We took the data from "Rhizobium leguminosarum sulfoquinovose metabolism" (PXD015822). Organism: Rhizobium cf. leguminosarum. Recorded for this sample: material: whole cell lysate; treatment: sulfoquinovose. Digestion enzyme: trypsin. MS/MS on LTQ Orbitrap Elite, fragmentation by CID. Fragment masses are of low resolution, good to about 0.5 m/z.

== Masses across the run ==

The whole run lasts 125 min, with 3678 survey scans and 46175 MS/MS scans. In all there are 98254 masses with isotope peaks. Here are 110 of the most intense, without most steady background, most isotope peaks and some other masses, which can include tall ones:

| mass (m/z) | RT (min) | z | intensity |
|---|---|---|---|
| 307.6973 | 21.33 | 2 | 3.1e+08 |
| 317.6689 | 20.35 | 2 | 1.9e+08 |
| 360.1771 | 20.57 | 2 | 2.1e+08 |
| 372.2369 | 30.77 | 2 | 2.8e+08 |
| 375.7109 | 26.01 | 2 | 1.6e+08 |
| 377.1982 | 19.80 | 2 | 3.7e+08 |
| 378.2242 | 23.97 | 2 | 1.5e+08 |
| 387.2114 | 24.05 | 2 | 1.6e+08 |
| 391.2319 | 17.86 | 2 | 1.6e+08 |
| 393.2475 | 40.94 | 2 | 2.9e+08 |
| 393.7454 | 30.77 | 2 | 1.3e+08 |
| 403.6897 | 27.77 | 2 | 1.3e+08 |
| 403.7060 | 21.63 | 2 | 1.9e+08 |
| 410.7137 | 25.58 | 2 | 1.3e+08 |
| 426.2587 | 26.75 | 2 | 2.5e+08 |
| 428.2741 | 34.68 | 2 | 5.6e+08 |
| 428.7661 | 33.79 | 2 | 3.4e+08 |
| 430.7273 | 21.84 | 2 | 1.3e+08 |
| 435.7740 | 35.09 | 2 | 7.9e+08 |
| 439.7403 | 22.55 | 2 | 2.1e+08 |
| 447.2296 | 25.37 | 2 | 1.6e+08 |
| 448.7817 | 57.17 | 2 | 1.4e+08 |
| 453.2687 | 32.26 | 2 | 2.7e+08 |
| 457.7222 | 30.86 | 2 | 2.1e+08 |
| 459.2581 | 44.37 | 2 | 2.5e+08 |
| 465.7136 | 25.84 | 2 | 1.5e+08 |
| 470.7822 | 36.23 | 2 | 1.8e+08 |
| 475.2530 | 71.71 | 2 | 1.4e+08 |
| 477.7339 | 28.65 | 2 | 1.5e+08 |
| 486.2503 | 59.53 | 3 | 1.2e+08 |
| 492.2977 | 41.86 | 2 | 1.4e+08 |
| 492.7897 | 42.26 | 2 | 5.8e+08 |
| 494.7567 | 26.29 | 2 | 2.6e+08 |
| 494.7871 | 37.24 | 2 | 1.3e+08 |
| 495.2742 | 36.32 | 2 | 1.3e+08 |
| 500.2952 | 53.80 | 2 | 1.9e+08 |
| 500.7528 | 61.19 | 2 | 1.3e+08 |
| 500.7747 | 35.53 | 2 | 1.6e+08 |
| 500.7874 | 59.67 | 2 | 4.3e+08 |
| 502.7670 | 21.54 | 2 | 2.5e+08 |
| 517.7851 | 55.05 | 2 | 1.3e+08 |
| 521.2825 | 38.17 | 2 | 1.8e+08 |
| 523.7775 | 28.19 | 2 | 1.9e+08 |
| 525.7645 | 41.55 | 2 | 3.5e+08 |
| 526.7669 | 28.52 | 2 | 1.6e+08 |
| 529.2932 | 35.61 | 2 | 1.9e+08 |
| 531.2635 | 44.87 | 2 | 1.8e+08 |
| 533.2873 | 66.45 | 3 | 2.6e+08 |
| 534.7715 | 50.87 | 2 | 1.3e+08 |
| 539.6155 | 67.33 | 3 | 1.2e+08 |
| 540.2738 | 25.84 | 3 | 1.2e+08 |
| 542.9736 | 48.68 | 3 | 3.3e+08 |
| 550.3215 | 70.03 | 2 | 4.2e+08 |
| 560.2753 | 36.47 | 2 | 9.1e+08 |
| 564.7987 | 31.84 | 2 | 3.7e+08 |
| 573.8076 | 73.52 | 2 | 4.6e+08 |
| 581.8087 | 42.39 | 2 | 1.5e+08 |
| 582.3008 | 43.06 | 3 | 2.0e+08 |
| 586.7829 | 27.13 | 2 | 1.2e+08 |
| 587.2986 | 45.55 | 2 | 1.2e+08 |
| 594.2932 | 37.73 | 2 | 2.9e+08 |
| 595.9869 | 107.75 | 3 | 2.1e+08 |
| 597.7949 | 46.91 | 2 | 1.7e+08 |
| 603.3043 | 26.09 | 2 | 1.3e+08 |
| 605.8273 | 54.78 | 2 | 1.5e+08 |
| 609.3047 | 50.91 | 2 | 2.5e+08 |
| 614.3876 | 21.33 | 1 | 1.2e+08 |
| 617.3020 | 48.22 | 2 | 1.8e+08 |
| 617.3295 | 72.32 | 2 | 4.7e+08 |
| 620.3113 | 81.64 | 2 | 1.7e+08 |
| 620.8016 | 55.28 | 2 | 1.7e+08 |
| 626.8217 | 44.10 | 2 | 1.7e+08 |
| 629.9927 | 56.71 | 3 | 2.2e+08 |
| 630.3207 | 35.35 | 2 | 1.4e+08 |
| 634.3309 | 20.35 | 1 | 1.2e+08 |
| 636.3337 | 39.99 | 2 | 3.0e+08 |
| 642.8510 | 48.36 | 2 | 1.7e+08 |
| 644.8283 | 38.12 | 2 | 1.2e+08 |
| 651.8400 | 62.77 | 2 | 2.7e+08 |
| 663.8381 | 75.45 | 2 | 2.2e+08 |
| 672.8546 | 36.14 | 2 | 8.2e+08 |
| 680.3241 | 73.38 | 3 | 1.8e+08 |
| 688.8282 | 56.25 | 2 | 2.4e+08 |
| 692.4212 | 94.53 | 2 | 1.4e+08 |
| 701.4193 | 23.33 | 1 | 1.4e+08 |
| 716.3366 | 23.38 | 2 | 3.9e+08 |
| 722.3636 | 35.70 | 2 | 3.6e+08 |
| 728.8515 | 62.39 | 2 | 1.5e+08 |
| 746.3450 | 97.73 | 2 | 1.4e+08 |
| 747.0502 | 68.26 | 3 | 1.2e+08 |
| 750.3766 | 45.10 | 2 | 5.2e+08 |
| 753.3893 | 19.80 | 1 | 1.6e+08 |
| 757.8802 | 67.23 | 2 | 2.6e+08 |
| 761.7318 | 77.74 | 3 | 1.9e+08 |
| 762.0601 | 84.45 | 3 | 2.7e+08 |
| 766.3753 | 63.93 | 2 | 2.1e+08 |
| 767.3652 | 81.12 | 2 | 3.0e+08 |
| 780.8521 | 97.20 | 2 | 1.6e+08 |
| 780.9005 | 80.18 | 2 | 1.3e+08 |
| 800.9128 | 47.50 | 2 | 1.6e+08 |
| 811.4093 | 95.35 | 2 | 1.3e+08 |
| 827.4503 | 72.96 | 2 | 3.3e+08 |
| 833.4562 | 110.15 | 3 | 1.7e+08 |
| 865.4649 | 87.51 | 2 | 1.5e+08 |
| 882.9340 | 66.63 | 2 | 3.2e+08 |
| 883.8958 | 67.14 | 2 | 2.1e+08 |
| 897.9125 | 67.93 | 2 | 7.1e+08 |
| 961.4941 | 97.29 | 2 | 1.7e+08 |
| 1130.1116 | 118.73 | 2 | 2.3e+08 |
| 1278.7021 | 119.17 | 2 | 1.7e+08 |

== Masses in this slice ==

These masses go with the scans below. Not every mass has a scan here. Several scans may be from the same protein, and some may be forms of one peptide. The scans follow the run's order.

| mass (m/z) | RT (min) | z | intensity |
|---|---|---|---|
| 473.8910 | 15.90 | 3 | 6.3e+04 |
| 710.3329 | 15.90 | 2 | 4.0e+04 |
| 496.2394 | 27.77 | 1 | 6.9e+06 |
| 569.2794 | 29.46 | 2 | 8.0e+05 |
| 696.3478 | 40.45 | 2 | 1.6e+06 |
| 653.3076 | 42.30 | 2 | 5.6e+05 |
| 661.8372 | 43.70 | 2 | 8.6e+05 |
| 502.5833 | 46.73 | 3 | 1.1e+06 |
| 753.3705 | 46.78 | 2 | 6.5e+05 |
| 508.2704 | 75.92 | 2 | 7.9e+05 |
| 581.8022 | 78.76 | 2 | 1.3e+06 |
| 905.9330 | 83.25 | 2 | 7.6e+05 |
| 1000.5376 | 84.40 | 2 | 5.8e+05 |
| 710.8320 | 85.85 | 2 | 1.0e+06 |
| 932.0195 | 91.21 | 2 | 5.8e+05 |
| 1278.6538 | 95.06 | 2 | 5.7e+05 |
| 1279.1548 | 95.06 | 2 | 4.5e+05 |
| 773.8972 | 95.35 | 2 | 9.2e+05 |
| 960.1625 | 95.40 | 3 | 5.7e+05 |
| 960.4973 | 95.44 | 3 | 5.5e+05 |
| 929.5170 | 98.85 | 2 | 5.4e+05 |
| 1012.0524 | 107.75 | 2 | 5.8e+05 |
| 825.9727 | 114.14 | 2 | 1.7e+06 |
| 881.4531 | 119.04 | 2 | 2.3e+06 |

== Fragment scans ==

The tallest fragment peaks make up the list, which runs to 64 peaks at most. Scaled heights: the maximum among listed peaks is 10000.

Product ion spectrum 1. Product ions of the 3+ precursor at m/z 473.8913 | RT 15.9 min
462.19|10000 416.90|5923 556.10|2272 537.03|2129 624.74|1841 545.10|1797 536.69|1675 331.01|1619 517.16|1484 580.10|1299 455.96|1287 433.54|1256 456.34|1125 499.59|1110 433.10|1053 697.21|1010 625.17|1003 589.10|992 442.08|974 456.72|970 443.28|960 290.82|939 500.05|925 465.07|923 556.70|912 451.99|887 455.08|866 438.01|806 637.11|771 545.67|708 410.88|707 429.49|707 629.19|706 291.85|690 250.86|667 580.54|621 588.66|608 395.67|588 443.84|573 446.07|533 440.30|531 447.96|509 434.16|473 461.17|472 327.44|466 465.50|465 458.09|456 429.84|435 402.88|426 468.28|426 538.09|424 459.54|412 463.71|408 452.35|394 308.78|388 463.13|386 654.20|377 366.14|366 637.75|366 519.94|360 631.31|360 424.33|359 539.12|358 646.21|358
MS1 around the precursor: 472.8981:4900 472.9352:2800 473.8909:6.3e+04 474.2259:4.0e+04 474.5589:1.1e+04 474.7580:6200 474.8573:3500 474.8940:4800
Putative peptide: GNHLDQTHADSPK (confidence 0.99)
From: Right-handed parallel beta-helix repeat-containing protein (EHI47_30490, A0A444HN55, Rhizobium leguminosarum)
Ions assigned: 416.90 [y11+++] | 556.10 [y10++] | 537.03 [b5] | 624.74 [y11++] | 545.10 [b10++] | 331.01 [y3] | 517.16 [y5] | 499.59 [y9++] | 589.10 [b11++] | 442.08 [y8++] | 451.99 [b8++] | 446.07 [y4] | 538.09 [b5 13C] | 654.20 [y6]

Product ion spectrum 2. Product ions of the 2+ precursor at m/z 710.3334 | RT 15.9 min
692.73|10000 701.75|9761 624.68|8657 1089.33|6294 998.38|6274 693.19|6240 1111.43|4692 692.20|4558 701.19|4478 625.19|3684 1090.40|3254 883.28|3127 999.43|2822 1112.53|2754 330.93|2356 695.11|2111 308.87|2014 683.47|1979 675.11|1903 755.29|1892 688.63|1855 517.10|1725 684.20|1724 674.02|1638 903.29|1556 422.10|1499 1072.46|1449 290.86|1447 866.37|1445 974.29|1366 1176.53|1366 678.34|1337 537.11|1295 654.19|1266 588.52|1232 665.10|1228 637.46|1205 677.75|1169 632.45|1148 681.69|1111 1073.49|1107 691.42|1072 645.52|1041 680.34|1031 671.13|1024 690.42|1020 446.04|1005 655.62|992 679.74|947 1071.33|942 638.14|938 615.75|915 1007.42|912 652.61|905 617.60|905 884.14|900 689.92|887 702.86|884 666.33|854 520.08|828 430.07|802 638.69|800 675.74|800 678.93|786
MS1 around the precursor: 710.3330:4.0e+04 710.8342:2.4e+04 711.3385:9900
The same neutral mass as scan 1, at another charge and at about the same time. Shared peaks include scan 1's b5, y3, y4, y5, y6 and y11++.
Putative peptide: GNHLDQTHADSPK (confidence 0.99)
From: Right-handed parallel beta-helix repeat-containing protein (EHI47_30490, A0A444HN55, Rhizobium leguminosarum)
Ions assigned: 624.68 [y11++] | 1089.33 [b10] | 998.38 [y9] | 1111.43 [y10] | 701.19 [parent-H2O++] | 1090.40 [b10 13C] | 883.28 [y8] | 999.43 [y9 13C] | 1112.53 [y10 13C] | 330.93 [y3] | 308.87 [b3] | 755.29 [y7] | 517.10 [y5] | 903.29 [b8] | 422.10 [b4] | 974.29 [b9] | 537.11 [b5] | 654.19 [y6] | 665.10 [b6] | 681.69 [y12++] | 446.04 [y4] | 1071.33 [b10-H2O] | 884.14 [y8 13C] | 520.08 [b5-NH3]

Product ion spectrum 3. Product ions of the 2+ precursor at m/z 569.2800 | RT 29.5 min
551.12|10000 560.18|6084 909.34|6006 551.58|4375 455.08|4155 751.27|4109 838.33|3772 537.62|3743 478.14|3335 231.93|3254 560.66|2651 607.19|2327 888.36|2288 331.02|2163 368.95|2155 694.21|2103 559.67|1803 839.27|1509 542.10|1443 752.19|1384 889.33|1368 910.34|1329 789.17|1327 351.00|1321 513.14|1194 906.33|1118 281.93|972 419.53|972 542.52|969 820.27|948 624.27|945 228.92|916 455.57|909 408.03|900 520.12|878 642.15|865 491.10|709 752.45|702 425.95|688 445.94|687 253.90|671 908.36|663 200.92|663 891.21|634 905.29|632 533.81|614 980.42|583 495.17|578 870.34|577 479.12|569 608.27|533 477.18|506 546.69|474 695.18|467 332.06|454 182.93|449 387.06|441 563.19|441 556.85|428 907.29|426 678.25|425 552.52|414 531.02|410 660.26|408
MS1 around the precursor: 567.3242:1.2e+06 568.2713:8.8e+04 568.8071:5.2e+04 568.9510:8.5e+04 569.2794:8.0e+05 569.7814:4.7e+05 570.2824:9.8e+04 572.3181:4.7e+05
Putative peptide: EVASGSEFVGR (confidence 0.99)
From: HAMP domain-containing protein (GR257_37520, A0A7K3VTF3, Rhizobium leguminosarum)
Ions assigned: 560.18 [parent-H2O++] | 909.34 [y9] | 455.08 [y9++] | 751.27 [y7] | 838.33 [y8] | 478.14 [y4] | 231.93 [y2] | 607.19 [y5] | 888.36 [b9-H2O] | 331.02 [y3] | 694.21 [y6] | 839.27 [y8 13C] | 752.19 [y7 13C] | 889.33 [b9-H2O 13C] | 910.34 [y9 13C] | 789.17 [b8-H2O] | 513.14 [b6-H2O] | 906.33 [b9] | 281.93 [b3-H2O] | 419.53 [y8++] | 820.27 [y8-H2O] | 228.92 [b2] | 642.15 [b7-H2O] | 200.92 [a2] | 479.12 [y4 13C] | 608.27 [y5 13C] | 695.18 [y6 13C] | 387.06 [b4] | 907.29 [b9 13C] | 531.02 [b6] | 660.26 [b7]

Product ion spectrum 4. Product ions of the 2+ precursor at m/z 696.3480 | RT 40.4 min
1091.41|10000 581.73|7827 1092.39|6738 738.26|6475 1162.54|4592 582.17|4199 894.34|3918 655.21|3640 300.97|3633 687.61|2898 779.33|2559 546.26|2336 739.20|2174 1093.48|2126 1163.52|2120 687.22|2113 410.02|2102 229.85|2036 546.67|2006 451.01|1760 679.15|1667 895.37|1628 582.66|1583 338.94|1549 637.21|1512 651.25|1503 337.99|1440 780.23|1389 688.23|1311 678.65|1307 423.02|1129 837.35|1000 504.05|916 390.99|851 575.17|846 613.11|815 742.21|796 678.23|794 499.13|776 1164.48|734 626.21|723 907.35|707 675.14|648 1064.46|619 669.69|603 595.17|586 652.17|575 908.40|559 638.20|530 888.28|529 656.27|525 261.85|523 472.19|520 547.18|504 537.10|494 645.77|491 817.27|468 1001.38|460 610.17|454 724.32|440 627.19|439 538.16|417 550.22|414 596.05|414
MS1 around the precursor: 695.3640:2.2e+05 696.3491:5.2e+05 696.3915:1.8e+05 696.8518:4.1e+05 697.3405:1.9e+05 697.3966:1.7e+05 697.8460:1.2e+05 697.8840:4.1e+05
Putative peptide: TQAPSGAGFALESR (confidence 0.99)
From: Uncharacterized protein (A4U53_05115, A0A179BHC9, Rhizobium leguminosarum)
Ions assigned: 1091.41 [y11] | 581.73 [y12++] | 1092.39 [y11 13C] | 1162.54 [y12] | 300.97 [b3] | 779.33 [y7] | 546.26 [y11++] | 1163.52 [y12 13C] | 687.22 [parent-H2O++] | 229.85 [b2] | 780.23 [y7 13C] | 504.05 [y4] | 390.99 [y3] | 575.17 [y5] | 613.11 [b7] | 907.35 [y9] | 595.17 [b7-H2O] | 888.28 [b10] | 261.85 [y2] | 645.77 [y13++] | 817.27 [b9] | 1001.38 [b11]

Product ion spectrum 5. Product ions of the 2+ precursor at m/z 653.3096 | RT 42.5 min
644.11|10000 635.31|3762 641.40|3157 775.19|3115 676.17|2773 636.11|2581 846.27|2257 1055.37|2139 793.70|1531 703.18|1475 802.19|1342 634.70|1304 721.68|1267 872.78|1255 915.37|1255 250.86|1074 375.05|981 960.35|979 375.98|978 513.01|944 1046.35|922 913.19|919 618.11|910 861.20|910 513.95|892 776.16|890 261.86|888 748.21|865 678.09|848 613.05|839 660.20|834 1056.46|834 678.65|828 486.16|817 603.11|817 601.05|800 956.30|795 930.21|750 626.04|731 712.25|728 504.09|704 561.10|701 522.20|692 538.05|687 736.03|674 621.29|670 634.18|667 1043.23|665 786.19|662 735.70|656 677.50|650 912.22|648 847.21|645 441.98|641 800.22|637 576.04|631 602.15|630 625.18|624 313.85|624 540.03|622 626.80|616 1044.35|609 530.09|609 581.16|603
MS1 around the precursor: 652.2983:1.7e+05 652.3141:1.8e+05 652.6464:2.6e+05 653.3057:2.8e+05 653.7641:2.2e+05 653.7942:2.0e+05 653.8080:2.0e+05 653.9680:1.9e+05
Putative peptide: DGATNADGDILSR via the M+1 peak (confidence 0.75)
From: GTP pyrophosphokinase rsh (A4A59_17585, A0A154IK21, Rhizobium leguminosarum), if the peptide is right
Ions assigned: 644.11 [parent-H2O++] | 775.19 [y7] | 846.27 [y8] | 375.05 [y3] | 960.35 [y9] | 513.01 [b6-NH3] | 913.19 [b10-NH3] | 776.16 [y7 13C] | 261.86 [y2] | 660.20 [y6] | 603.11 [y5] | 930.21 [b10] | 912.22 [b10-H2O] | 847.21 [y8 13C] | 441.98 [b5-NH3] | 800.22 [b9-NH3] | 530.09 [b6]

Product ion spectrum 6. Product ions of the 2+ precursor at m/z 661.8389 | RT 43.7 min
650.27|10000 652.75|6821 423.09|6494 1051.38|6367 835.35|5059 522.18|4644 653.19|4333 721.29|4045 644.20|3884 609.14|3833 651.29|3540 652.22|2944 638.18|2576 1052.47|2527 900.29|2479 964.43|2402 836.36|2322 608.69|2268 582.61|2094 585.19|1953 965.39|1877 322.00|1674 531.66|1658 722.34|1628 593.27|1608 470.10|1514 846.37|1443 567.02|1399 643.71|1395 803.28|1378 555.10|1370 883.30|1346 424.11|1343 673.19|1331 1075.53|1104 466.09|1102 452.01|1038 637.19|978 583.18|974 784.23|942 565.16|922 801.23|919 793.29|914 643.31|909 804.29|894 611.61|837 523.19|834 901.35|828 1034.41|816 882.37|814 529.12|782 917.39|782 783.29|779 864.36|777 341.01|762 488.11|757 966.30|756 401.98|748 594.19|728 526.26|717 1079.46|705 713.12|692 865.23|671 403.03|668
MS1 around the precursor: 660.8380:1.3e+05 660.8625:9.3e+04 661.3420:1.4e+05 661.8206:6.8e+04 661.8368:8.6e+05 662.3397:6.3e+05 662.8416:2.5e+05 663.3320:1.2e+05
Putative peptide: TGLSENAGAVTFR (confidence 0.99)
From: Right-handed parallel beta-helix repeat-containing protein (EHI47_30490, A0A444HN55, Rhizobium leguminosarum)
Ions assigned: 650.27 [y6] | 652.75 [parent-H2O++] | 423.09 [y3] | 1051.38 [y10] | 835.35 [y8] | 522.18 [y4] | 721.29 [y7] | 651.29 [y6 13C] | 1052.47 [y10 13C] | 900.29 [b10] | 964.43 [y9] | 836.36 [y8 13C] | 585.19 [b6-NH3] | 965.39 [y9 13C] | 322.00 [y2] | 722.34 [y7 13C] | 593.27 [y5] | 470.10 [b5-H2O] | 883.30 [b10-NH3] | 424.11 [y3 13C] | 673.19 [b7] | 784.23 [b9-NH3] | 801.23 [b9] | 523.19 [y4 13C] | 901.35 [b10 13C] | 1034.41 [y10-NH3] | 882.37 [b10-H2O] | 783.29 [b9-H2O] | 341.01 [b4-H2O] | 488.11 [b5] | 594.19 [y5 13C] | 526.26 [y10++] | 713.12 [b8-NH3]

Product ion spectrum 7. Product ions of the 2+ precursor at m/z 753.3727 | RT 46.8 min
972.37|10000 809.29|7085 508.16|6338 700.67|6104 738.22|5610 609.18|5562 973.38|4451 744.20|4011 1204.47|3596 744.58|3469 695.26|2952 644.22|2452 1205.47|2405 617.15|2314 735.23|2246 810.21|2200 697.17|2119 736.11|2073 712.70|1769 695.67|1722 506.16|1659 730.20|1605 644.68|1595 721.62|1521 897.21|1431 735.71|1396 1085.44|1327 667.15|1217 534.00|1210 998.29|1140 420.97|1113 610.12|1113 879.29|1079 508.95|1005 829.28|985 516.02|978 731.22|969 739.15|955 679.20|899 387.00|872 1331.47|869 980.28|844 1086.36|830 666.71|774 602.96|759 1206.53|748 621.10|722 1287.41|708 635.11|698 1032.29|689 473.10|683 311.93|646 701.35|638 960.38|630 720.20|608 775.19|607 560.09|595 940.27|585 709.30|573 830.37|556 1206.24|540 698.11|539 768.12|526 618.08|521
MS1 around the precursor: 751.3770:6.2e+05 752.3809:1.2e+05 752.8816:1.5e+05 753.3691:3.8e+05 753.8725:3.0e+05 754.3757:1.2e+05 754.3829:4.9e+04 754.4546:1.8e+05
Putative peptide: AFSDIYAETPVHR (confidence 0.99)
From: Uncharacterized protein (A4U53_05115, A0A179BHC9, Rhizobium leguminosarum)
Ions assigned: 972.37 [y8] | 809.29 [y7] | 508.16 [y4] | 738.22 [y6] | 609.18 [y5] | 973.38 [y8 13C] | 744.20 [parent-H2O++] | 644.22 [y11++] | 810.21 [y7 13C] | 697.17 [b6] | 506.16 [a5] | 897.21 [b8] | 1085.44 [y9] | 534.00 [b5] | 998.29 [b9] | 420.97 [b4] | 610.12 [y5 13C] | 879.29 [b8-H2O] | 516.02 [b5-H2O] | 739.15 [y6 13C] | 679.20 [b6-H2O] | 1331.47 [b12] | 980.28 [b9-H2O] | 1086.36 [y9 13C] | 1287.41 [y11] | 311.93 [y2] | 720.20 [y6-H2O] | 698.11 [b6 13C] | 768.12 [b7]

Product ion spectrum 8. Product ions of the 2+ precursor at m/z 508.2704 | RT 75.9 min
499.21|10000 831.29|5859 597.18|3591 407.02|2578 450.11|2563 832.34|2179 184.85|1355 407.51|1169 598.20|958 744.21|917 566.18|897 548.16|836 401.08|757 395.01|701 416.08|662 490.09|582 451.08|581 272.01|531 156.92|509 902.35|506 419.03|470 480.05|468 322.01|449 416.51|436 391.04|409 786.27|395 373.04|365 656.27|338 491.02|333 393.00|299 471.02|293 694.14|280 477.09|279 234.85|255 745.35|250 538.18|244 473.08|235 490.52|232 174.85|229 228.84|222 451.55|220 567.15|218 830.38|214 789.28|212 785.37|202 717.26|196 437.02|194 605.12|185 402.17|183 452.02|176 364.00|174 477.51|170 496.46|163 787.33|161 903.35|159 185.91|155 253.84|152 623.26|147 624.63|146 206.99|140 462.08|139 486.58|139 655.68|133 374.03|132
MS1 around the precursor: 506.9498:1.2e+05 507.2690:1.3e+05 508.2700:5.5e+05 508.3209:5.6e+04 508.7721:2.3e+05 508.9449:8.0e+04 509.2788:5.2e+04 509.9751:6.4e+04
Putative peptide: LASFFGAFR (confidence 0.99)
From: Uncharacterized protein (A4U53_05115, A0A179BHC9, Rhizobium leguminosarum)
Ions assigned: 499.21 [parent-H2O++] | 831.29 [y7] | 597.18 [y5] | 407.02 [y7-H2O++] | 450.11 [y4] | 832.34 [y7 13C] | 184.85 [b2] | 598.20 [y5 13C] | 744.21 [y6] | 566.18 [b5] | 548.16 [b5-H2O] | 401.08 [b4-H2O] | 416.08 [y7++] | 451.08 [y4 13C] | 272.01 [b3] | 902.35 [y8] | 419.03 [b4] | 322.01 [y2] | 393.00 [y3] | 694.14 [b7] | 745.35 [y6 13C] | 538.18 [a5] | 174.85 [y1] | 451.55 [y8++] | 567.15 [b5 13C] | 402.17 [b4-H2O 13C] | 903.35 [y8 13C]

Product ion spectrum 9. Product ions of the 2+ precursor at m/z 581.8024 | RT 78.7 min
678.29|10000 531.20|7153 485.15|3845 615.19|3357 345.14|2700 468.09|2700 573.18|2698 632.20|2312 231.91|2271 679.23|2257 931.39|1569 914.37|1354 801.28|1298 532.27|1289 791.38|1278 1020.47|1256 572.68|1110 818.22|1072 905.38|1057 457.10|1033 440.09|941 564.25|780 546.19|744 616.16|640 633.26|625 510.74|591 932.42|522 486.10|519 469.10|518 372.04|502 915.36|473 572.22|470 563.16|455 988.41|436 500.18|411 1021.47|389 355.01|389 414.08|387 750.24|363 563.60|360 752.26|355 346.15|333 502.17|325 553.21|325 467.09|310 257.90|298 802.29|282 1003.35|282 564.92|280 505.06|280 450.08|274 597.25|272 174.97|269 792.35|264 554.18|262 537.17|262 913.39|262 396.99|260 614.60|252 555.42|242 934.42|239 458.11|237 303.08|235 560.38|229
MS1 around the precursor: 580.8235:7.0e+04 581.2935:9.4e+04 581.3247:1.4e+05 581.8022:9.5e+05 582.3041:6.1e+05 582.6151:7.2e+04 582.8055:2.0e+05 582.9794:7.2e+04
Putative peptide: AADNLFWLGR (confidence 0.99)
From: Uncharacterized protein (A4U53_05115, A0A179BHC9, Rhizobium leguminosarum)
Ions assigned: 678.29 [y5] | 531.20 [y4] | 485.15 [b5] | 615.19 [b6-NH3] | 345.14 [y3] | 468.09 [b5-NH3] | 632.20 [b6] | 231.91 [y2] | 679.23 [y5 13C] | 931.39 [b8] | 914.37 [b8-NH3] | 801.28 [b7-NH3] | 532.27 [y4 13C] | 791.38 [y6] | 1020.47 [y8] | 572.68 [parent-H2O++] | 818.22 [b7] | 905.38 [y7] | 546.19 [y9++] | 616.16 [b6-NH3 13C] | 633.26 [b6 13C] | 510.74 [y8++] | 932.42 [b8 13C] | 486.10 [b5 13C] | 469.10 [b5-NH3 13C] | 372.04 [b4] | 915.36 [b8-NH3 13C] | 988.41 [b9] | 1021.47 [y8 13C] | 355.01 [b4-NH3] | 467.09 [b5-H2O] | 802.29 [b7-NH3 13C] | 1003.35 [y8-NH3] | 174.97 [y1] | 792.35 [y6 13C] | 913.39 [b8-H2O]

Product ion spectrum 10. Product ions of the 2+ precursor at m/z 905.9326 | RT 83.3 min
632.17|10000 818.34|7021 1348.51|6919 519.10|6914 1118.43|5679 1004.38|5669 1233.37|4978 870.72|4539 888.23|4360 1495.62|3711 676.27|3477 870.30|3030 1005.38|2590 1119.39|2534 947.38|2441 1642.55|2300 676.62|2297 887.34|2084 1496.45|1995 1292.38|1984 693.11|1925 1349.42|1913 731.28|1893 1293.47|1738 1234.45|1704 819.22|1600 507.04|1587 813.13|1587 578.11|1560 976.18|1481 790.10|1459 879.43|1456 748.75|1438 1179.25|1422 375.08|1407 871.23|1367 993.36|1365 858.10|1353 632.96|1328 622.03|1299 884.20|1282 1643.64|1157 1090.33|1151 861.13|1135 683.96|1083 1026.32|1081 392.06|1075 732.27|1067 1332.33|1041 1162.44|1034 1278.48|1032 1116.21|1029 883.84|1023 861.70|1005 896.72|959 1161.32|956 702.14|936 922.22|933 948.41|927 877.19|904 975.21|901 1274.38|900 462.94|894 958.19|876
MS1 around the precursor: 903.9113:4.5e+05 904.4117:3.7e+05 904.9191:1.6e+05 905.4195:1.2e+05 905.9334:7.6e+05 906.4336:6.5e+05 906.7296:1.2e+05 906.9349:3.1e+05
Putative peptide: APFFDDNGESVLGSSLR (confidence 0.99)
From: Uncharacterized protein (A4U53_05115, A0A179BHC9, Rhizobium leguminosarum)
Ions assigned: 632.17 [y6] | 818.34 [y8] | 1348.51 [y13] | 519.10 [y5] | 1118.43 [y11] | 1004.38 [y10] | 1233.37 [y12] | 870.72 [y16++] | 1495.62 [y14] | 1005.38 [y10 13C] | 1119.39 [y11 13C] | 947.38 [y9] | 1642.55 [y15] | 1496.45 [y14 13C] | 1292.38 [b12] | 693.11 [b6] | 731.28 [y7] | 1293.47 [b12 13C] | 1234.45 [y12 13C] | 819.22 [y8 13C] | 578.11 [b5] | 976.18 [b9-NH3] | 790.10 [b7-NH3] | 1179.25 [b11] | 375.08 [y3] | 993.36 [b9] | 1643.64 [y15 13C] | 732.27 [y7 13C] | 1332.33 [b13-NH3] | 896.72 [parent-H2O++] | 1161.32 [b11-H2O] | 948.41 [y9 13C] | 975.21 [b9-H2O] | 1274.38 [b12-H2O] | 462.94 [b4]

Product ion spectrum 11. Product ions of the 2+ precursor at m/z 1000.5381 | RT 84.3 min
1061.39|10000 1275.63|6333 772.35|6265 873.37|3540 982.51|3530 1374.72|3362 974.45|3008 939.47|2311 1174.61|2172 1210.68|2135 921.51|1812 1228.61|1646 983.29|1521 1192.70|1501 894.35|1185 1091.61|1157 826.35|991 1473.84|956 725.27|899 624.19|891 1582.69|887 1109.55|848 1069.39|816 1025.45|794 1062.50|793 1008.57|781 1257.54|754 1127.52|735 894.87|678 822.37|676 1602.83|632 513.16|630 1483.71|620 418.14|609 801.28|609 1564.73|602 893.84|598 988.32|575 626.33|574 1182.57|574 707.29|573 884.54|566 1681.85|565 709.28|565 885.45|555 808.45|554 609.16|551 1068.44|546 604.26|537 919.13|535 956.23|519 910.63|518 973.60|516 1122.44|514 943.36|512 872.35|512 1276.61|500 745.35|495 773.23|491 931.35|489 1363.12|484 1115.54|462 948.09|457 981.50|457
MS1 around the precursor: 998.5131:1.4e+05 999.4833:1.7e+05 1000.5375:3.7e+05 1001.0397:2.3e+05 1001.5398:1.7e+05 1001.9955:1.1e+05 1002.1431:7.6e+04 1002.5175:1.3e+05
Putative peptide: LVGQEVVTLSTTPAWVDGK (confidence 0.99)
From: Uncharacterized protein (A4U53_05115, A0A179BHC9, Rhizobium leguminosarum)
Ions assigned: 1061.39 [y10] | 1275.63 [y12] | 772.35 [y7] | 873.37 [y8] | 1374.72 [y13] | 974.45 [y9] | 939.47 [b9] | 1174.61 [y11] | 1210.68 [b12-H2O] | 921.51 [b9-H2O] | 1228.61 [b12] | 894.35 [y17++] | 826.35 [b8] | 1473.84 [y14] | 725.27 [b7] | 1582.69 [b15] | 1109.55 [b11-H2O] | 1062.50 [y10 13C] | 1008.57 [b10-H2O] | 1257.54 [y12-H2O] | 1127.52 [b11] | 1602.83 [y15] | 418.14 [y4] | 1564.73 [b15-H2O] | 626.33 [b6] | 707.29 [b7-H2O] | 1681.85 [b16] | 808.45 [b8-H2O] | 609.16 [b6-NH3] | 604.26 [y5] | 1276.61 [y12 13C] | 773.23 [y7 13C]

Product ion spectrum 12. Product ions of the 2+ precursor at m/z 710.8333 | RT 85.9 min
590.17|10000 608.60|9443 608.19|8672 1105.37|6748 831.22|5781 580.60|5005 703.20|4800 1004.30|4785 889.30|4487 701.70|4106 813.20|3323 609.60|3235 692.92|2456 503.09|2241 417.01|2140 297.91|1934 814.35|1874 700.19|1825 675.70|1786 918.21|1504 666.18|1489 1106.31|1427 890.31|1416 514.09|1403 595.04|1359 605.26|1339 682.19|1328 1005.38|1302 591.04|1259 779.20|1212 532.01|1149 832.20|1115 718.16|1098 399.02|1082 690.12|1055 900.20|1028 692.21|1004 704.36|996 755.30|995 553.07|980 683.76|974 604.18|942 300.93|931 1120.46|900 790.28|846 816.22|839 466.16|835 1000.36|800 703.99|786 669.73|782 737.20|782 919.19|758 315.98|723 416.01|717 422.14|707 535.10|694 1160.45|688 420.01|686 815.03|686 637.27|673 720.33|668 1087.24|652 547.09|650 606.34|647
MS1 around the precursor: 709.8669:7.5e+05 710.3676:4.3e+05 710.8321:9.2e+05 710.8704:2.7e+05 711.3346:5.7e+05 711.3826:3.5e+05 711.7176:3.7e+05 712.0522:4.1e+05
Putative peptide: DSITDWLSSDGPK (confidence 0.99)
From: Uncharacterized protein (A4U53_05115, A0A179BHC9, Rhizobium leguminosarum)
Ions assigned: 590.17 [y6] | 1105.37 [y10] | 831.22 [b7] | 703.20 [y7] | 1004.30 [y9] | 889.30 [y8] | 701.70 [parent-H2O++] | 813.20 [b7-H2O] | 503.09 [y5] | 417.01 [b4] | 297.91 [b3-H2O] | 814.35 [b7-H2O 13C] | 700.19 [b6-H2O] | 918.21 [b8] | 1106.31 [y10 13C] | 890.31 [y8 13C] | 514.09 [b5-H2O] | 591.04 [y6 13C] | 532.01 [b5] | 832.20 [b7 13C] | 718.16 [b6] | 399.02 [b4-H2O or y4-NH3] | 690.12 [a6] | 900.20 [b8-H2O] | 553.07 [y10++] | 300.93 [y3] | 1120.46 [b10] | 919.19 [b8 13C] | 315.98 [b3] | 416.01 [y4] | 1087.24 [y10-H2O]

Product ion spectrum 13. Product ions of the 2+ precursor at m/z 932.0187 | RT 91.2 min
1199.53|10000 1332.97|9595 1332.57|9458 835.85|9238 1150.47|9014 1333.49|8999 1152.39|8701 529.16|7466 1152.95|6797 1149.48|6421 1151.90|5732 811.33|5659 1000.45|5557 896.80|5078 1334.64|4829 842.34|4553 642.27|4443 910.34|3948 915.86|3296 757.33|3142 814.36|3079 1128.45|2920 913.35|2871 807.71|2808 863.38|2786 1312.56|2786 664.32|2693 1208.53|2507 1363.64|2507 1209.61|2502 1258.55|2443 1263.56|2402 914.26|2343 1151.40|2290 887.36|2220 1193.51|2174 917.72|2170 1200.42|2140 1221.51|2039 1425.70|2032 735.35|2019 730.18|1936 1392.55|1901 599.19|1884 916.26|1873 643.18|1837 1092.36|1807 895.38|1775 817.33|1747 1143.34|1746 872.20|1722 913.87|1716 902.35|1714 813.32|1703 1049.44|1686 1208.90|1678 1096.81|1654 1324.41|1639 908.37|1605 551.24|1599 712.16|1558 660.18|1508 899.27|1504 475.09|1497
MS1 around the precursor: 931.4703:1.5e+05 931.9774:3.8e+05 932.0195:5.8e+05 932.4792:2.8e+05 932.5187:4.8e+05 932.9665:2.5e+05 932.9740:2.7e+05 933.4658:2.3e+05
Putative peptide: LGAPVLIAQAGDDLPGLSR (confidence 0.99)
From: Hydroxypyruvate isomerase (GGE16_002885, A0AAE2MK59, Rhizobium leguminosarum)
Ions assigned: 1199.53 [y12] | 529.16 [y5] | 811.33 [y16++] | 1000.45 [y10] | 642.27 [y6] | 757.33 [y7] | 1128.45 [y11] | 863.38 [b9] | 1312.56 [y13] | 664.32 [b7] | 1193.51 [a13] | 1200.42 [y12 13C] | 1221.51 [b13] | 1425.70 [y14] | 735.35 [b8] | 643.18 [y6 13C] | 872.20 [y8] | 551.24 [b6]

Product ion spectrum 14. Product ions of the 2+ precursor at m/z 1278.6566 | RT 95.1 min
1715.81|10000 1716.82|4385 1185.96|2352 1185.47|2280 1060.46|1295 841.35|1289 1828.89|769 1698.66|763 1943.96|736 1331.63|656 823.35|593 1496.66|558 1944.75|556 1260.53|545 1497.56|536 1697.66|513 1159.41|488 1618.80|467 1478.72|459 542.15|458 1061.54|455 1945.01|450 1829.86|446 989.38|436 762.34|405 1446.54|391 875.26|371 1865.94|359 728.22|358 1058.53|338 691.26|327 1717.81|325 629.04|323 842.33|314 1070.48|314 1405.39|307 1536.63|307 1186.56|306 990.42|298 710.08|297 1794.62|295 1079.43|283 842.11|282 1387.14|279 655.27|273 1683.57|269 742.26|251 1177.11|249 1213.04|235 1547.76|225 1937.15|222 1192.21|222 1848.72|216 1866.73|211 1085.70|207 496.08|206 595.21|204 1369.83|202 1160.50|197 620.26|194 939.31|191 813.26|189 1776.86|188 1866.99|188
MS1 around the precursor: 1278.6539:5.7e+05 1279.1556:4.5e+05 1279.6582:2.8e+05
Putative peptide: VSPETLDVPATDTAVANLAATGDSLK (confidence 0.99)
From: HAMP domain-containing protein (GR257_37520, A0A7K3VTF3, Rhizobium leguminosarum)
Ions assigned: 1715.81 [y18] | 1716.82 [y18 13C] | 1185.96 [y24++] | 1060.46 [y11] | 841.35 [b8] | 1331.63 [y14] | 823.35 [b8-H2O] | 1496.66 [b15] | 1497.56 [b15 13C] | 1159.41 [y12] | 1618.80 [y17] | 1478.72 [b15-H2O] | 1061.54 [y11 13C] | 989.38 [y10] | 762.34 [y8] | 875.26 [y9] | 1865.94 [b19] | 691.26 [y7] | 990.42 [y10 13C] | 742.26 [b7] | 1547.76 [y16] | 496.08 [b5-H2O] | 1160.50 [y12 13C] | 620.26 [y6] | 1776.86 [b18-H2O]

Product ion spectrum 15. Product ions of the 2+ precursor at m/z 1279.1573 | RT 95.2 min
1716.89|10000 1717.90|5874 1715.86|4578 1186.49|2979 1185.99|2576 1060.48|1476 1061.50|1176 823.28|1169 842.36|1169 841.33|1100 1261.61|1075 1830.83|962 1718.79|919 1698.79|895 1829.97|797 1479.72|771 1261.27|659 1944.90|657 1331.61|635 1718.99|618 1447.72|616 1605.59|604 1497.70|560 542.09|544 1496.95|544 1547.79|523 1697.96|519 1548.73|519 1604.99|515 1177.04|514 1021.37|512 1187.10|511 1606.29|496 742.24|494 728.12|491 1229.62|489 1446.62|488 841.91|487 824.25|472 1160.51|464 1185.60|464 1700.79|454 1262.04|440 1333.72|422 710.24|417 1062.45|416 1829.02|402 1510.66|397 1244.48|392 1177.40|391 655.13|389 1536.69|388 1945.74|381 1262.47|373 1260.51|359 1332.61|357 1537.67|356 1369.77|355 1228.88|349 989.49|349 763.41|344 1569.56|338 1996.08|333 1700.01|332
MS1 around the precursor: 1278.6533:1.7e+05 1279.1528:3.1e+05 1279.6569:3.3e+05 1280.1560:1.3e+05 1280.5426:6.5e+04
Putative peptide: VSPETLDVPATDTAVANLAATGDSLK via the M+1 peak (confidence 0.85)
From: HAMP domain-containing protein (GR257_37520, A0A7K3VTF3, Rhizobium leguminosarum)
Ions assigned: 1715.86 [y18] | 1185.99 [y24++] | 1060.48 [y11] | 1061.50 [y11 13C] | 823.28 [b8-H2O] | 841.33 [b8] | 1698.79 [y18-NH3] | 1331.61 [y14] | 1547.79 [y16] | 1548.73 [y16 13C] | 742.24 [b7] | 1446.62 [y15] | 824.25 [b8-H2O 13C] | 1332.61 [y14 13C] | 989.49 [y10]

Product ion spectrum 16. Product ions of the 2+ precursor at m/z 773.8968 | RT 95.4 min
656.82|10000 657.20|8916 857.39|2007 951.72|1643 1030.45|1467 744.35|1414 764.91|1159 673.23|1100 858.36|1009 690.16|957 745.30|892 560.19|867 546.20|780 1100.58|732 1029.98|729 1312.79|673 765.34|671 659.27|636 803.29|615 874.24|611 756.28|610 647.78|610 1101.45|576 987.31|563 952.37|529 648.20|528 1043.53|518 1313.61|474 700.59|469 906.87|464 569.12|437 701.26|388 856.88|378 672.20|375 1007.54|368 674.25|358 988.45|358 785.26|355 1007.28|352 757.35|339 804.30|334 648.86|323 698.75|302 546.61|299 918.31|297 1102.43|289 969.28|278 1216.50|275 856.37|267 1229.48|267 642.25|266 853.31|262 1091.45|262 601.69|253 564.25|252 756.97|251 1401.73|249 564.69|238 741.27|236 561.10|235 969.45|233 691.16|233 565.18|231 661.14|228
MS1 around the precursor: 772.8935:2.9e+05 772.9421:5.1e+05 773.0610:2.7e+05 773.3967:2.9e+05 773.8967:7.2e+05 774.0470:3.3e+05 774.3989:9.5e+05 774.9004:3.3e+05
Putative peptide: FSPDGWLALNDLAK (confidence 0.99)
From: Uncharacterized protein (A4U53_05115, A0A179BHC9, Rhizobium leguminosarum)
Ions assigned: 656.82 [y12++] | 857.39 [y8] | 744.35 [y7] | 764.91 [parent-H2O++] | 673.23 [y6] | 858.36 [y8 13C] | 690.16 [b6] | 745.30 [y7 13C] | 560.19 [y5] | 1100.58 [y10] | 803.29 [b7] | 874.24 [b8] | 1101.45 [b10] | 987.31 [b9] | 1043.53 [y9] | 672.20 [b6-H2O] | 674.25 [y6 13C] | 988.45 [b9 13C] | 785.26 [b7-H2O] | 804.30 [b7 13C] | 1102.43 [b10 13C] | 1216.50 [b11] | 856.37 [b8-H2O] | 561.10 [y5 13C] | 969.45 [b9-H2O] | 691.16 [b6 13C]

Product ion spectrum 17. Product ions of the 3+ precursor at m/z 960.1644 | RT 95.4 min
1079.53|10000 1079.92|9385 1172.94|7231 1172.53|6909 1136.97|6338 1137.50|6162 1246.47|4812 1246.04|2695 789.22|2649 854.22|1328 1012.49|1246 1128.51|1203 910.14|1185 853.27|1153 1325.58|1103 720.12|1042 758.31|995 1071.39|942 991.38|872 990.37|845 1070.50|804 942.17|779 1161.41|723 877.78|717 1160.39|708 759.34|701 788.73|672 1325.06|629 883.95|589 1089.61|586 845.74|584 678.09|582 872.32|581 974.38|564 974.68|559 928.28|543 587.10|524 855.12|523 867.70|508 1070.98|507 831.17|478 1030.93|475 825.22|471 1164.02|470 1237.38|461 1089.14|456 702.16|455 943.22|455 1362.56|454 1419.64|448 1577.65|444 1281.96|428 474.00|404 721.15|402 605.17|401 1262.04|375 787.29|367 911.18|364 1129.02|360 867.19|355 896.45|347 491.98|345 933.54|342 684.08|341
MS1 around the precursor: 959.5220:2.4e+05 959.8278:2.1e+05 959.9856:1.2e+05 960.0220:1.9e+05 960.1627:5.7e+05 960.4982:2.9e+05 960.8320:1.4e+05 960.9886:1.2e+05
Putative peptide: LDSAFADPLELNQNSHIGTPGLVEALR via the M+1 peak (confidence 0.98)
From: Uncharacterized protein (A4U53_05115, A0A179BHC9, Rhizobium leguminosarum)
Ions assigned: 1079.53 [y20++] | 1172.94 [y22++] | 1136.97 [y21++] | 1246.47 [y23++] | 789.22 [a8] | 854.22 [y8] | 1012.49 [y10 or b19++] | 1128.51 [y21-NH3++ or y21-H2O++] | 910.14 [y17++] | 853.27 [y16++] | 1325.58 [y25++] | 720.12 [b7 or y20+++] | 758.31 [y21+++] | 1070.50 [y20-H2O++] | 1089.61 [b21++] | 974.38 [y18++] | 855.12 [y8 13C] | 1030.93 [y19++] | 702.16 [b7-H2O] | 605.17 [b6] | 933.54 [b17++]

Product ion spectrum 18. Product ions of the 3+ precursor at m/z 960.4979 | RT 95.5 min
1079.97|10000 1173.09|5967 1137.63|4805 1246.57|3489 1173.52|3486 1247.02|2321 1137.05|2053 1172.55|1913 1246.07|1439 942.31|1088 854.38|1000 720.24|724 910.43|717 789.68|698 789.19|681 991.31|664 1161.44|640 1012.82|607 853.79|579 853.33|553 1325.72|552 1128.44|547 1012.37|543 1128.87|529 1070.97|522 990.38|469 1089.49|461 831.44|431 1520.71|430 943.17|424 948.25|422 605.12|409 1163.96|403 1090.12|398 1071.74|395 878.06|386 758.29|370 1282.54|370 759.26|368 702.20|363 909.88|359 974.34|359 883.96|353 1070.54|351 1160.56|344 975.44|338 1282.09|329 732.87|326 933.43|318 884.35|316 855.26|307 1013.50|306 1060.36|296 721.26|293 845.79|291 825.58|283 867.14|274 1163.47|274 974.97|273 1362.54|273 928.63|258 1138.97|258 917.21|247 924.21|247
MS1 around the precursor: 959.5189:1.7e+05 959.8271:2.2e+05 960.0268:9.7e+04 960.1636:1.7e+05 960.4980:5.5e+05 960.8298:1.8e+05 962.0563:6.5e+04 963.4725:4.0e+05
Putative peptide: LDSAFADPLELNQN(+0.98)SHIGTPGLVEALR via the M+1 peak (confidence 0.65) or LDSAFADPLELN(+0.98)QNSHIGTPGLVEALR via the M+1 peak (confidence 0.15) or LDSAFADPLELNQ(+0.98)NSHIGTPGLVEALR via the M+1 peak (confidence 0.05)
From: Uncharacterized protein (A4U53_05115, A0A179BHC9, Rhizobium leguminosarum)
Ions assigned under the best match: 1079.97 [y20++] | 1173.09 [y22++] | 1137.63 [y21++] | 1246.57 [y23++] | 1172.55 [b11] | 854.38 [y8] | 720.24 [b7] | 910.43 [y17++] | 1325.72 [y25++] | 1012.37 [y10] | 605.12 [b6] | 1090.12 [b21++] | 702.20 [b7-H2O] | 1282.09 [y24++] | 732.87 [y14++] | 855.26 [y8 13C] | 721.26 [b7 13C] | 974.97 [y18++]

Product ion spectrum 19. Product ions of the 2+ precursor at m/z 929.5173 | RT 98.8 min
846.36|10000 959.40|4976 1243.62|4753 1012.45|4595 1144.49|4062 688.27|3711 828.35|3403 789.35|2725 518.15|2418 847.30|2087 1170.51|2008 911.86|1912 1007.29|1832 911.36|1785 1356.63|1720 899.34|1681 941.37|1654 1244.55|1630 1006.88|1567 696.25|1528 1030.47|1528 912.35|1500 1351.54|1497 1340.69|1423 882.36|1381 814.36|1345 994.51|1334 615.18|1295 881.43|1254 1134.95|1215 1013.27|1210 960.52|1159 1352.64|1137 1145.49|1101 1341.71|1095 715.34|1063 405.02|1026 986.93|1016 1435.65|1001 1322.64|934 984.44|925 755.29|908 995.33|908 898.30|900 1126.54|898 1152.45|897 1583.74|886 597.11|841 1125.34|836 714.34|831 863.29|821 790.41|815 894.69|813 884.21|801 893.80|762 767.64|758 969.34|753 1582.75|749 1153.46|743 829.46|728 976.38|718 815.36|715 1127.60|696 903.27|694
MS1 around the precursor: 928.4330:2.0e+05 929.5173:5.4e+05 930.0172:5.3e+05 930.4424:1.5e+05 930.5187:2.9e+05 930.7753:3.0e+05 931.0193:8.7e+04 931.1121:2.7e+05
Putative peptide: AESLTIVNALGTGILETR (confidence 0.99)
From: Uncharacterized protein (A4U53_05115, A0A179BHC9, Rhizobium leguminosarum)
Ions assigned: 846.36 [y8] | 959.40 [y9] | 1243.62 [y12] | 1012.45 [b10] | 1144.49 [y11] | 688.27 [y6] | 828.35 [b8] | 789.35 [y7] | 518.15 [y4] | 847.30 [y8 13C] | 1170.51 [b12] | 1356.63 [y13] | 899.34 [b9] | 1244.55 [y12 13C] | 696.25 [b7-H2O] | 1030.47 [y10] | 1340.69 [b14] | 882.36 [b9-NH3] | 994.51 [b10-H2O] | 615.18 [b6] | 881.43 [b9-H2O] | 1013.27 [b10 13C] | 960.52 [y9 13C] | 1145.49 [y11 13C] | 1341.71 [b14 13C] | 405.02 [y3] | 1435.65 [b15-H2O] | 1322.64 [b14-H2O] | 984.44 [a10] | 995.33 [b10-H2O 13C] | 1126.54 [y11-H2O] | 1152.45 [b12-H2O] | 1583.74 [b16 13C] | 597.11 [b6-H2O] | 714.34 [b7] | 790.41 [y7 13C] | 893.80 [y17++] | 1582.75 [b16] | 1127.60 [y11-H2O 13C]

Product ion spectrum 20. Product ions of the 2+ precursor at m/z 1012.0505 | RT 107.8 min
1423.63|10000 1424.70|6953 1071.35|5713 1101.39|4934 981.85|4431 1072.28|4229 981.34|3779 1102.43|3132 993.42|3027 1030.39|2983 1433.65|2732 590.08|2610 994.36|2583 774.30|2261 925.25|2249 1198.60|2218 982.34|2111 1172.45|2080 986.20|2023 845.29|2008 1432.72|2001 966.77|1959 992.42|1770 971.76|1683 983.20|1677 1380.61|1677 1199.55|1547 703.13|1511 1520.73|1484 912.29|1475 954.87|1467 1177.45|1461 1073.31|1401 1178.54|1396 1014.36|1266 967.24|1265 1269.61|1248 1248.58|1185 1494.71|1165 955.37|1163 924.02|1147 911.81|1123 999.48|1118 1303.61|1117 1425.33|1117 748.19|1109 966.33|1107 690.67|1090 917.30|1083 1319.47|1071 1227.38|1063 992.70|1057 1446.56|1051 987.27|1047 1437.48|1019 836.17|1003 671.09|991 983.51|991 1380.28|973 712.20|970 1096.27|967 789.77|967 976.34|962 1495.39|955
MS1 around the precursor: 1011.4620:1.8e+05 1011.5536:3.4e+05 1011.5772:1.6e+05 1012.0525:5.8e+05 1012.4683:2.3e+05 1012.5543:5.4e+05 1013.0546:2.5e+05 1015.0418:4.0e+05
Putative peptide: AQPVLDLLAANAAALSEGAAR via the M+1 peak (confidence 0.75)
From: HAMP domain-containing protein (GR257_37520, A0A7K3VTF3, Rhizobium leguminosarum), if the peptide is right
Ions assigned: 1101.39 [y12] | 1102.43 [y12 13C] | 1030.39 [y11] | 590.08 [y6] | 774.30 [y8] | 1172.45 [y13] | 845.29 [y9] | 1432.72 [b15] | 992.42 [b10] | 1380.61 [y15-H2O] | 703.13 [y7] | 1177.45 [b12] | 1248.58 [b13]

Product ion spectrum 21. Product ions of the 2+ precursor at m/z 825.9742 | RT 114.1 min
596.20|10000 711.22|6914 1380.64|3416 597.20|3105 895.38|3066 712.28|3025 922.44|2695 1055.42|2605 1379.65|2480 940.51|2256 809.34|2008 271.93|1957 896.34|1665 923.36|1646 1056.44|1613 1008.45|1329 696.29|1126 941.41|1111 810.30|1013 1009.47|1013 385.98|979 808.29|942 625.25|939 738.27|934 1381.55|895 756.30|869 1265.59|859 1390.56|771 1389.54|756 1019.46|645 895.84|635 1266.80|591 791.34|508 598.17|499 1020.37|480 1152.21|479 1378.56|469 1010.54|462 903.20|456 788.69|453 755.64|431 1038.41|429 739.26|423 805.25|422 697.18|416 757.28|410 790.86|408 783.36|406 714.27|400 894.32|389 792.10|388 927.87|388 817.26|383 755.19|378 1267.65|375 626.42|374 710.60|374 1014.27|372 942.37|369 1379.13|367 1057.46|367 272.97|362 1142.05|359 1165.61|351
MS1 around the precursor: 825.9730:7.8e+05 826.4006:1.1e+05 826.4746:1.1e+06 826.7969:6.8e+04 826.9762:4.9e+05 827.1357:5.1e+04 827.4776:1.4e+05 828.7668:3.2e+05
Putative peptide: LTVTDLLALDPLNPR (confidence 0.99)
From: Uncharacterized protein (A4U53_05115, A0A179BHC9, Rhizobium leguminosarum)
Ions assigned: 596.20 [y5] | 711.22 [y6] | 597.20 [y5 13C] | 895.38 [y8] | 712.28 [y6 13C] | 922.44 [b9-H2O] | 1055.42 [b10] | 1379.65 [b13] | 940.51 [b9] | 809.34 [b8-H2O] | 271.93 [y2] | 923.36 [b9-H2O 13C] | 1056.44 [b10 13C] | 1008.45 [y9] | 941.41 [b9 13C] | 810.30 [b8-H2O 13C] | 1009.47 [y9 13C] | 385.98 [y3] | 625.25 [b6-H2O] | 738.27 [b7-H2O] | 756.30 [b7] | 1265.59 [b12] | 1038.41 [b10-NH3] | 739.26 [b7-H2O 13C] | 757.28 [b7 13C] | 626.42 [b6-H2O 13C]

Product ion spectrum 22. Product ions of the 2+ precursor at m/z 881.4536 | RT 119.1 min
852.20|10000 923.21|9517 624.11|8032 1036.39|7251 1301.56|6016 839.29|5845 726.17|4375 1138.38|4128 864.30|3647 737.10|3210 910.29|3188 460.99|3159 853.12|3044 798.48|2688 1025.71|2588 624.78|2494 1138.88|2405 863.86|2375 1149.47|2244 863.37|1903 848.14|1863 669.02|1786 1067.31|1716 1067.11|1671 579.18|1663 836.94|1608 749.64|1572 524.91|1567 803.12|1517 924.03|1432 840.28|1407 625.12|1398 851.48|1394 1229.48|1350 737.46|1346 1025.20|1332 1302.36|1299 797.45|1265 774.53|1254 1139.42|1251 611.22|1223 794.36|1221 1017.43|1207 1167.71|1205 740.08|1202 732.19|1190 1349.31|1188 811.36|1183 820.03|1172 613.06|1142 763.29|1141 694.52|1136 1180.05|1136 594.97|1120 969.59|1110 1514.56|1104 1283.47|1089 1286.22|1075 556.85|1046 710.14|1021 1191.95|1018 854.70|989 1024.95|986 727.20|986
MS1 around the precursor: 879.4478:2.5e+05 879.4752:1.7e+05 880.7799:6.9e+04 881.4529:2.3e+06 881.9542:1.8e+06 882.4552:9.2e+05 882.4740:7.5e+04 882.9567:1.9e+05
Putative peptide: ADLLEAIIADIYGDNR (confidence 0.99)
From: Uncharacterized protein (A4U53_05115, A0A179BHC9, Rhizobium leguminosarum)
Ions assigned: 852.20 [y7] | 923.21 [y8] | 624.11 [y5] | 1036.39 [y9] | 1301.56 [b12] | 839.29 [b8] | 726.17 [b7] | 1138.38 [b11] | 737.10 [y6] | 910.29 [b9] | 460.99 [y4] | 853.12 [y7 13C] | 1149.47 [y10] | 924.03 [y8 13C] | 840.28 [b8 13C] | 1302.36 [b12 13C] | 613.06 [b6] | 1283.47 [b12-H2O] | 727.20 [b7 13C]

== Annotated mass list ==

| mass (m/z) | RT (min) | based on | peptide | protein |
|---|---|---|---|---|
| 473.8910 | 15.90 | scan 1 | GNHLDQTHADSPK | Right-handed parallel beta-helix repeat-containing protein (A0A444HN55) |
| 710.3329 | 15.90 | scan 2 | GNHLDQTHADSPK | Right-handed parallel beta-helix repeat-containing protein (A0A444HN55) |
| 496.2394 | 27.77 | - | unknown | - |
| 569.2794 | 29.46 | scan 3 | EVASGSEFVGR | HAMP domain-containing protein (A0A7K3VTF3) |
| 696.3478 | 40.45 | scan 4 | TQAPSGAGFALESR | Uncharacterized protein (A0A179BHC9) |
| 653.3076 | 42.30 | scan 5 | DGATNADGDILSR via the M+1 peak (uncertain) | GTP pyrophosphokinase rsh (A0A154IK21), if the peptide is right |
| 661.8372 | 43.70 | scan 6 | TGLSENAGAVTFR | Right-handed parallel beta-helix repeat-containing protein (A0A444HN55) |
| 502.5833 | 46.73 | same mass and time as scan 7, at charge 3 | AFSDIYAETPVHR | Uncharacterized protein (A0A179BHC9) |
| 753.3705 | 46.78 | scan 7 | AFSDIYAETPVHR | Uncharacterized protein (A0A179BHC9) |
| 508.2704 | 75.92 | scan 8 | LASFFGAFR | Uncharacterized protein (A0A179BHC9) |
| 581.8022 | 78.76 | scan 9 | AADNLFWLGR | Uncharacterized protein (A0A179BHC9) |
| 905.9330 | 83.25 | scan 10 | APFFDDNGESVLGSSLR | Uncharacterized protein (A0A179BHC9) |
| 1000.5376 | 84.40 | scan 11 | LVGQEVVTLSTTPAWVDGK | Uncharacterized protein (A0A179BHC9) |
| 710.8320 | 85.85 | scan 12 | DSITDWLSSDGPK | Uncharacterized protein (A0A179BHC9) |
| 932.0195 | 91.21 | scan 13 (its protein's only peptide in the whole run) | LGAPVLIAQAGDDLPGLSR | Hydroxypyruvate isomerase (A0AAE2MK59) (rests on one peptide) |
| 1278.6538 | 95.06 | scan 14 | VSPETLDVPATDTAVANLAATGDSLK | HAMP domain-containing protein (A0A7K3VTF3) |
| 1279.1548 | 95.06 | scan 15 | VSPETLDVPATDTAVANLAATGDSLK via the M+1 peak | HAMP domain-containing protein (A0A7K3VTF3) |
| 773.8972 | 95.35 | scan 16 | FSPDGWLALNDLAK | Uncharacterized protein (A0A179BHC9) |
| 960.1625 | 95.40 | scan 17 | LDSAFADPLELNQNSHIGTPGLVEALR via the M+1 peak | Uncharacterized protein (A0A179BHC9) |
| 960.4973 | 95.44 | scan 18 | LDSAFADPLELNQN(+0.98)SHIGTPGLVEALR via the M+1 peak (uncertain) | Uncharacterized protein (A0A179BHC9) |
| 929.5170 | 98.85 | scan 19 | AESLTIVNALGTGILETR | Uncharacterized protein (A0A179BHC9) |
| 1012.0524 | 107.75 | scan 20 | AQPVLDLLAANAAALSEGAAR via the M+1 peak (uncertain) | HAMP domain-containing protein (A0A7K3VTF3), if the peptide is right |
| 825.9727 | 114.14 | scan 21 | LTVTDLLALDPLNPR | Uncharacterized protein (A0A179BHC9) |
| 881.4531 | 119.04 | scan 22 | ADLLEAIIADIYGDNR | Uncharacterized protein (A0A179BHC9) |

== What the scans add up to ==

- Scans 1, 2 and 6: 2 peptides of Right-handed parallel beta-helix repeat-containing protein (EHI47_30490, A0A444HN55, Rhizobium leguminosarum). These scans cover residues 126-138 and 196-208 of its 496 residues.
- Scans 3, 14 and 15: 2 peptides of HAMP domain-containing protein (GR257_37520, A0A7K3VTF3, Rhizobium leguminosarum). These scans cover residues 248-273 and 737-747 of its 842 residues. Scan 20 may belong here too.
- Scans 4, 7, 8, 9, 10, 11, 12, 16, 17, 18, 19, 21 and 22: 12 peptides of Uncharacterized protein (A4U53_05115, A0A179BHC9, Rhizobium leguminosarum). These scans cover residues 117-132, 187-200, 206-227, 298-342, 395-411, 416-447, 528-537, 607-620 and 719-733 of its 805 residues.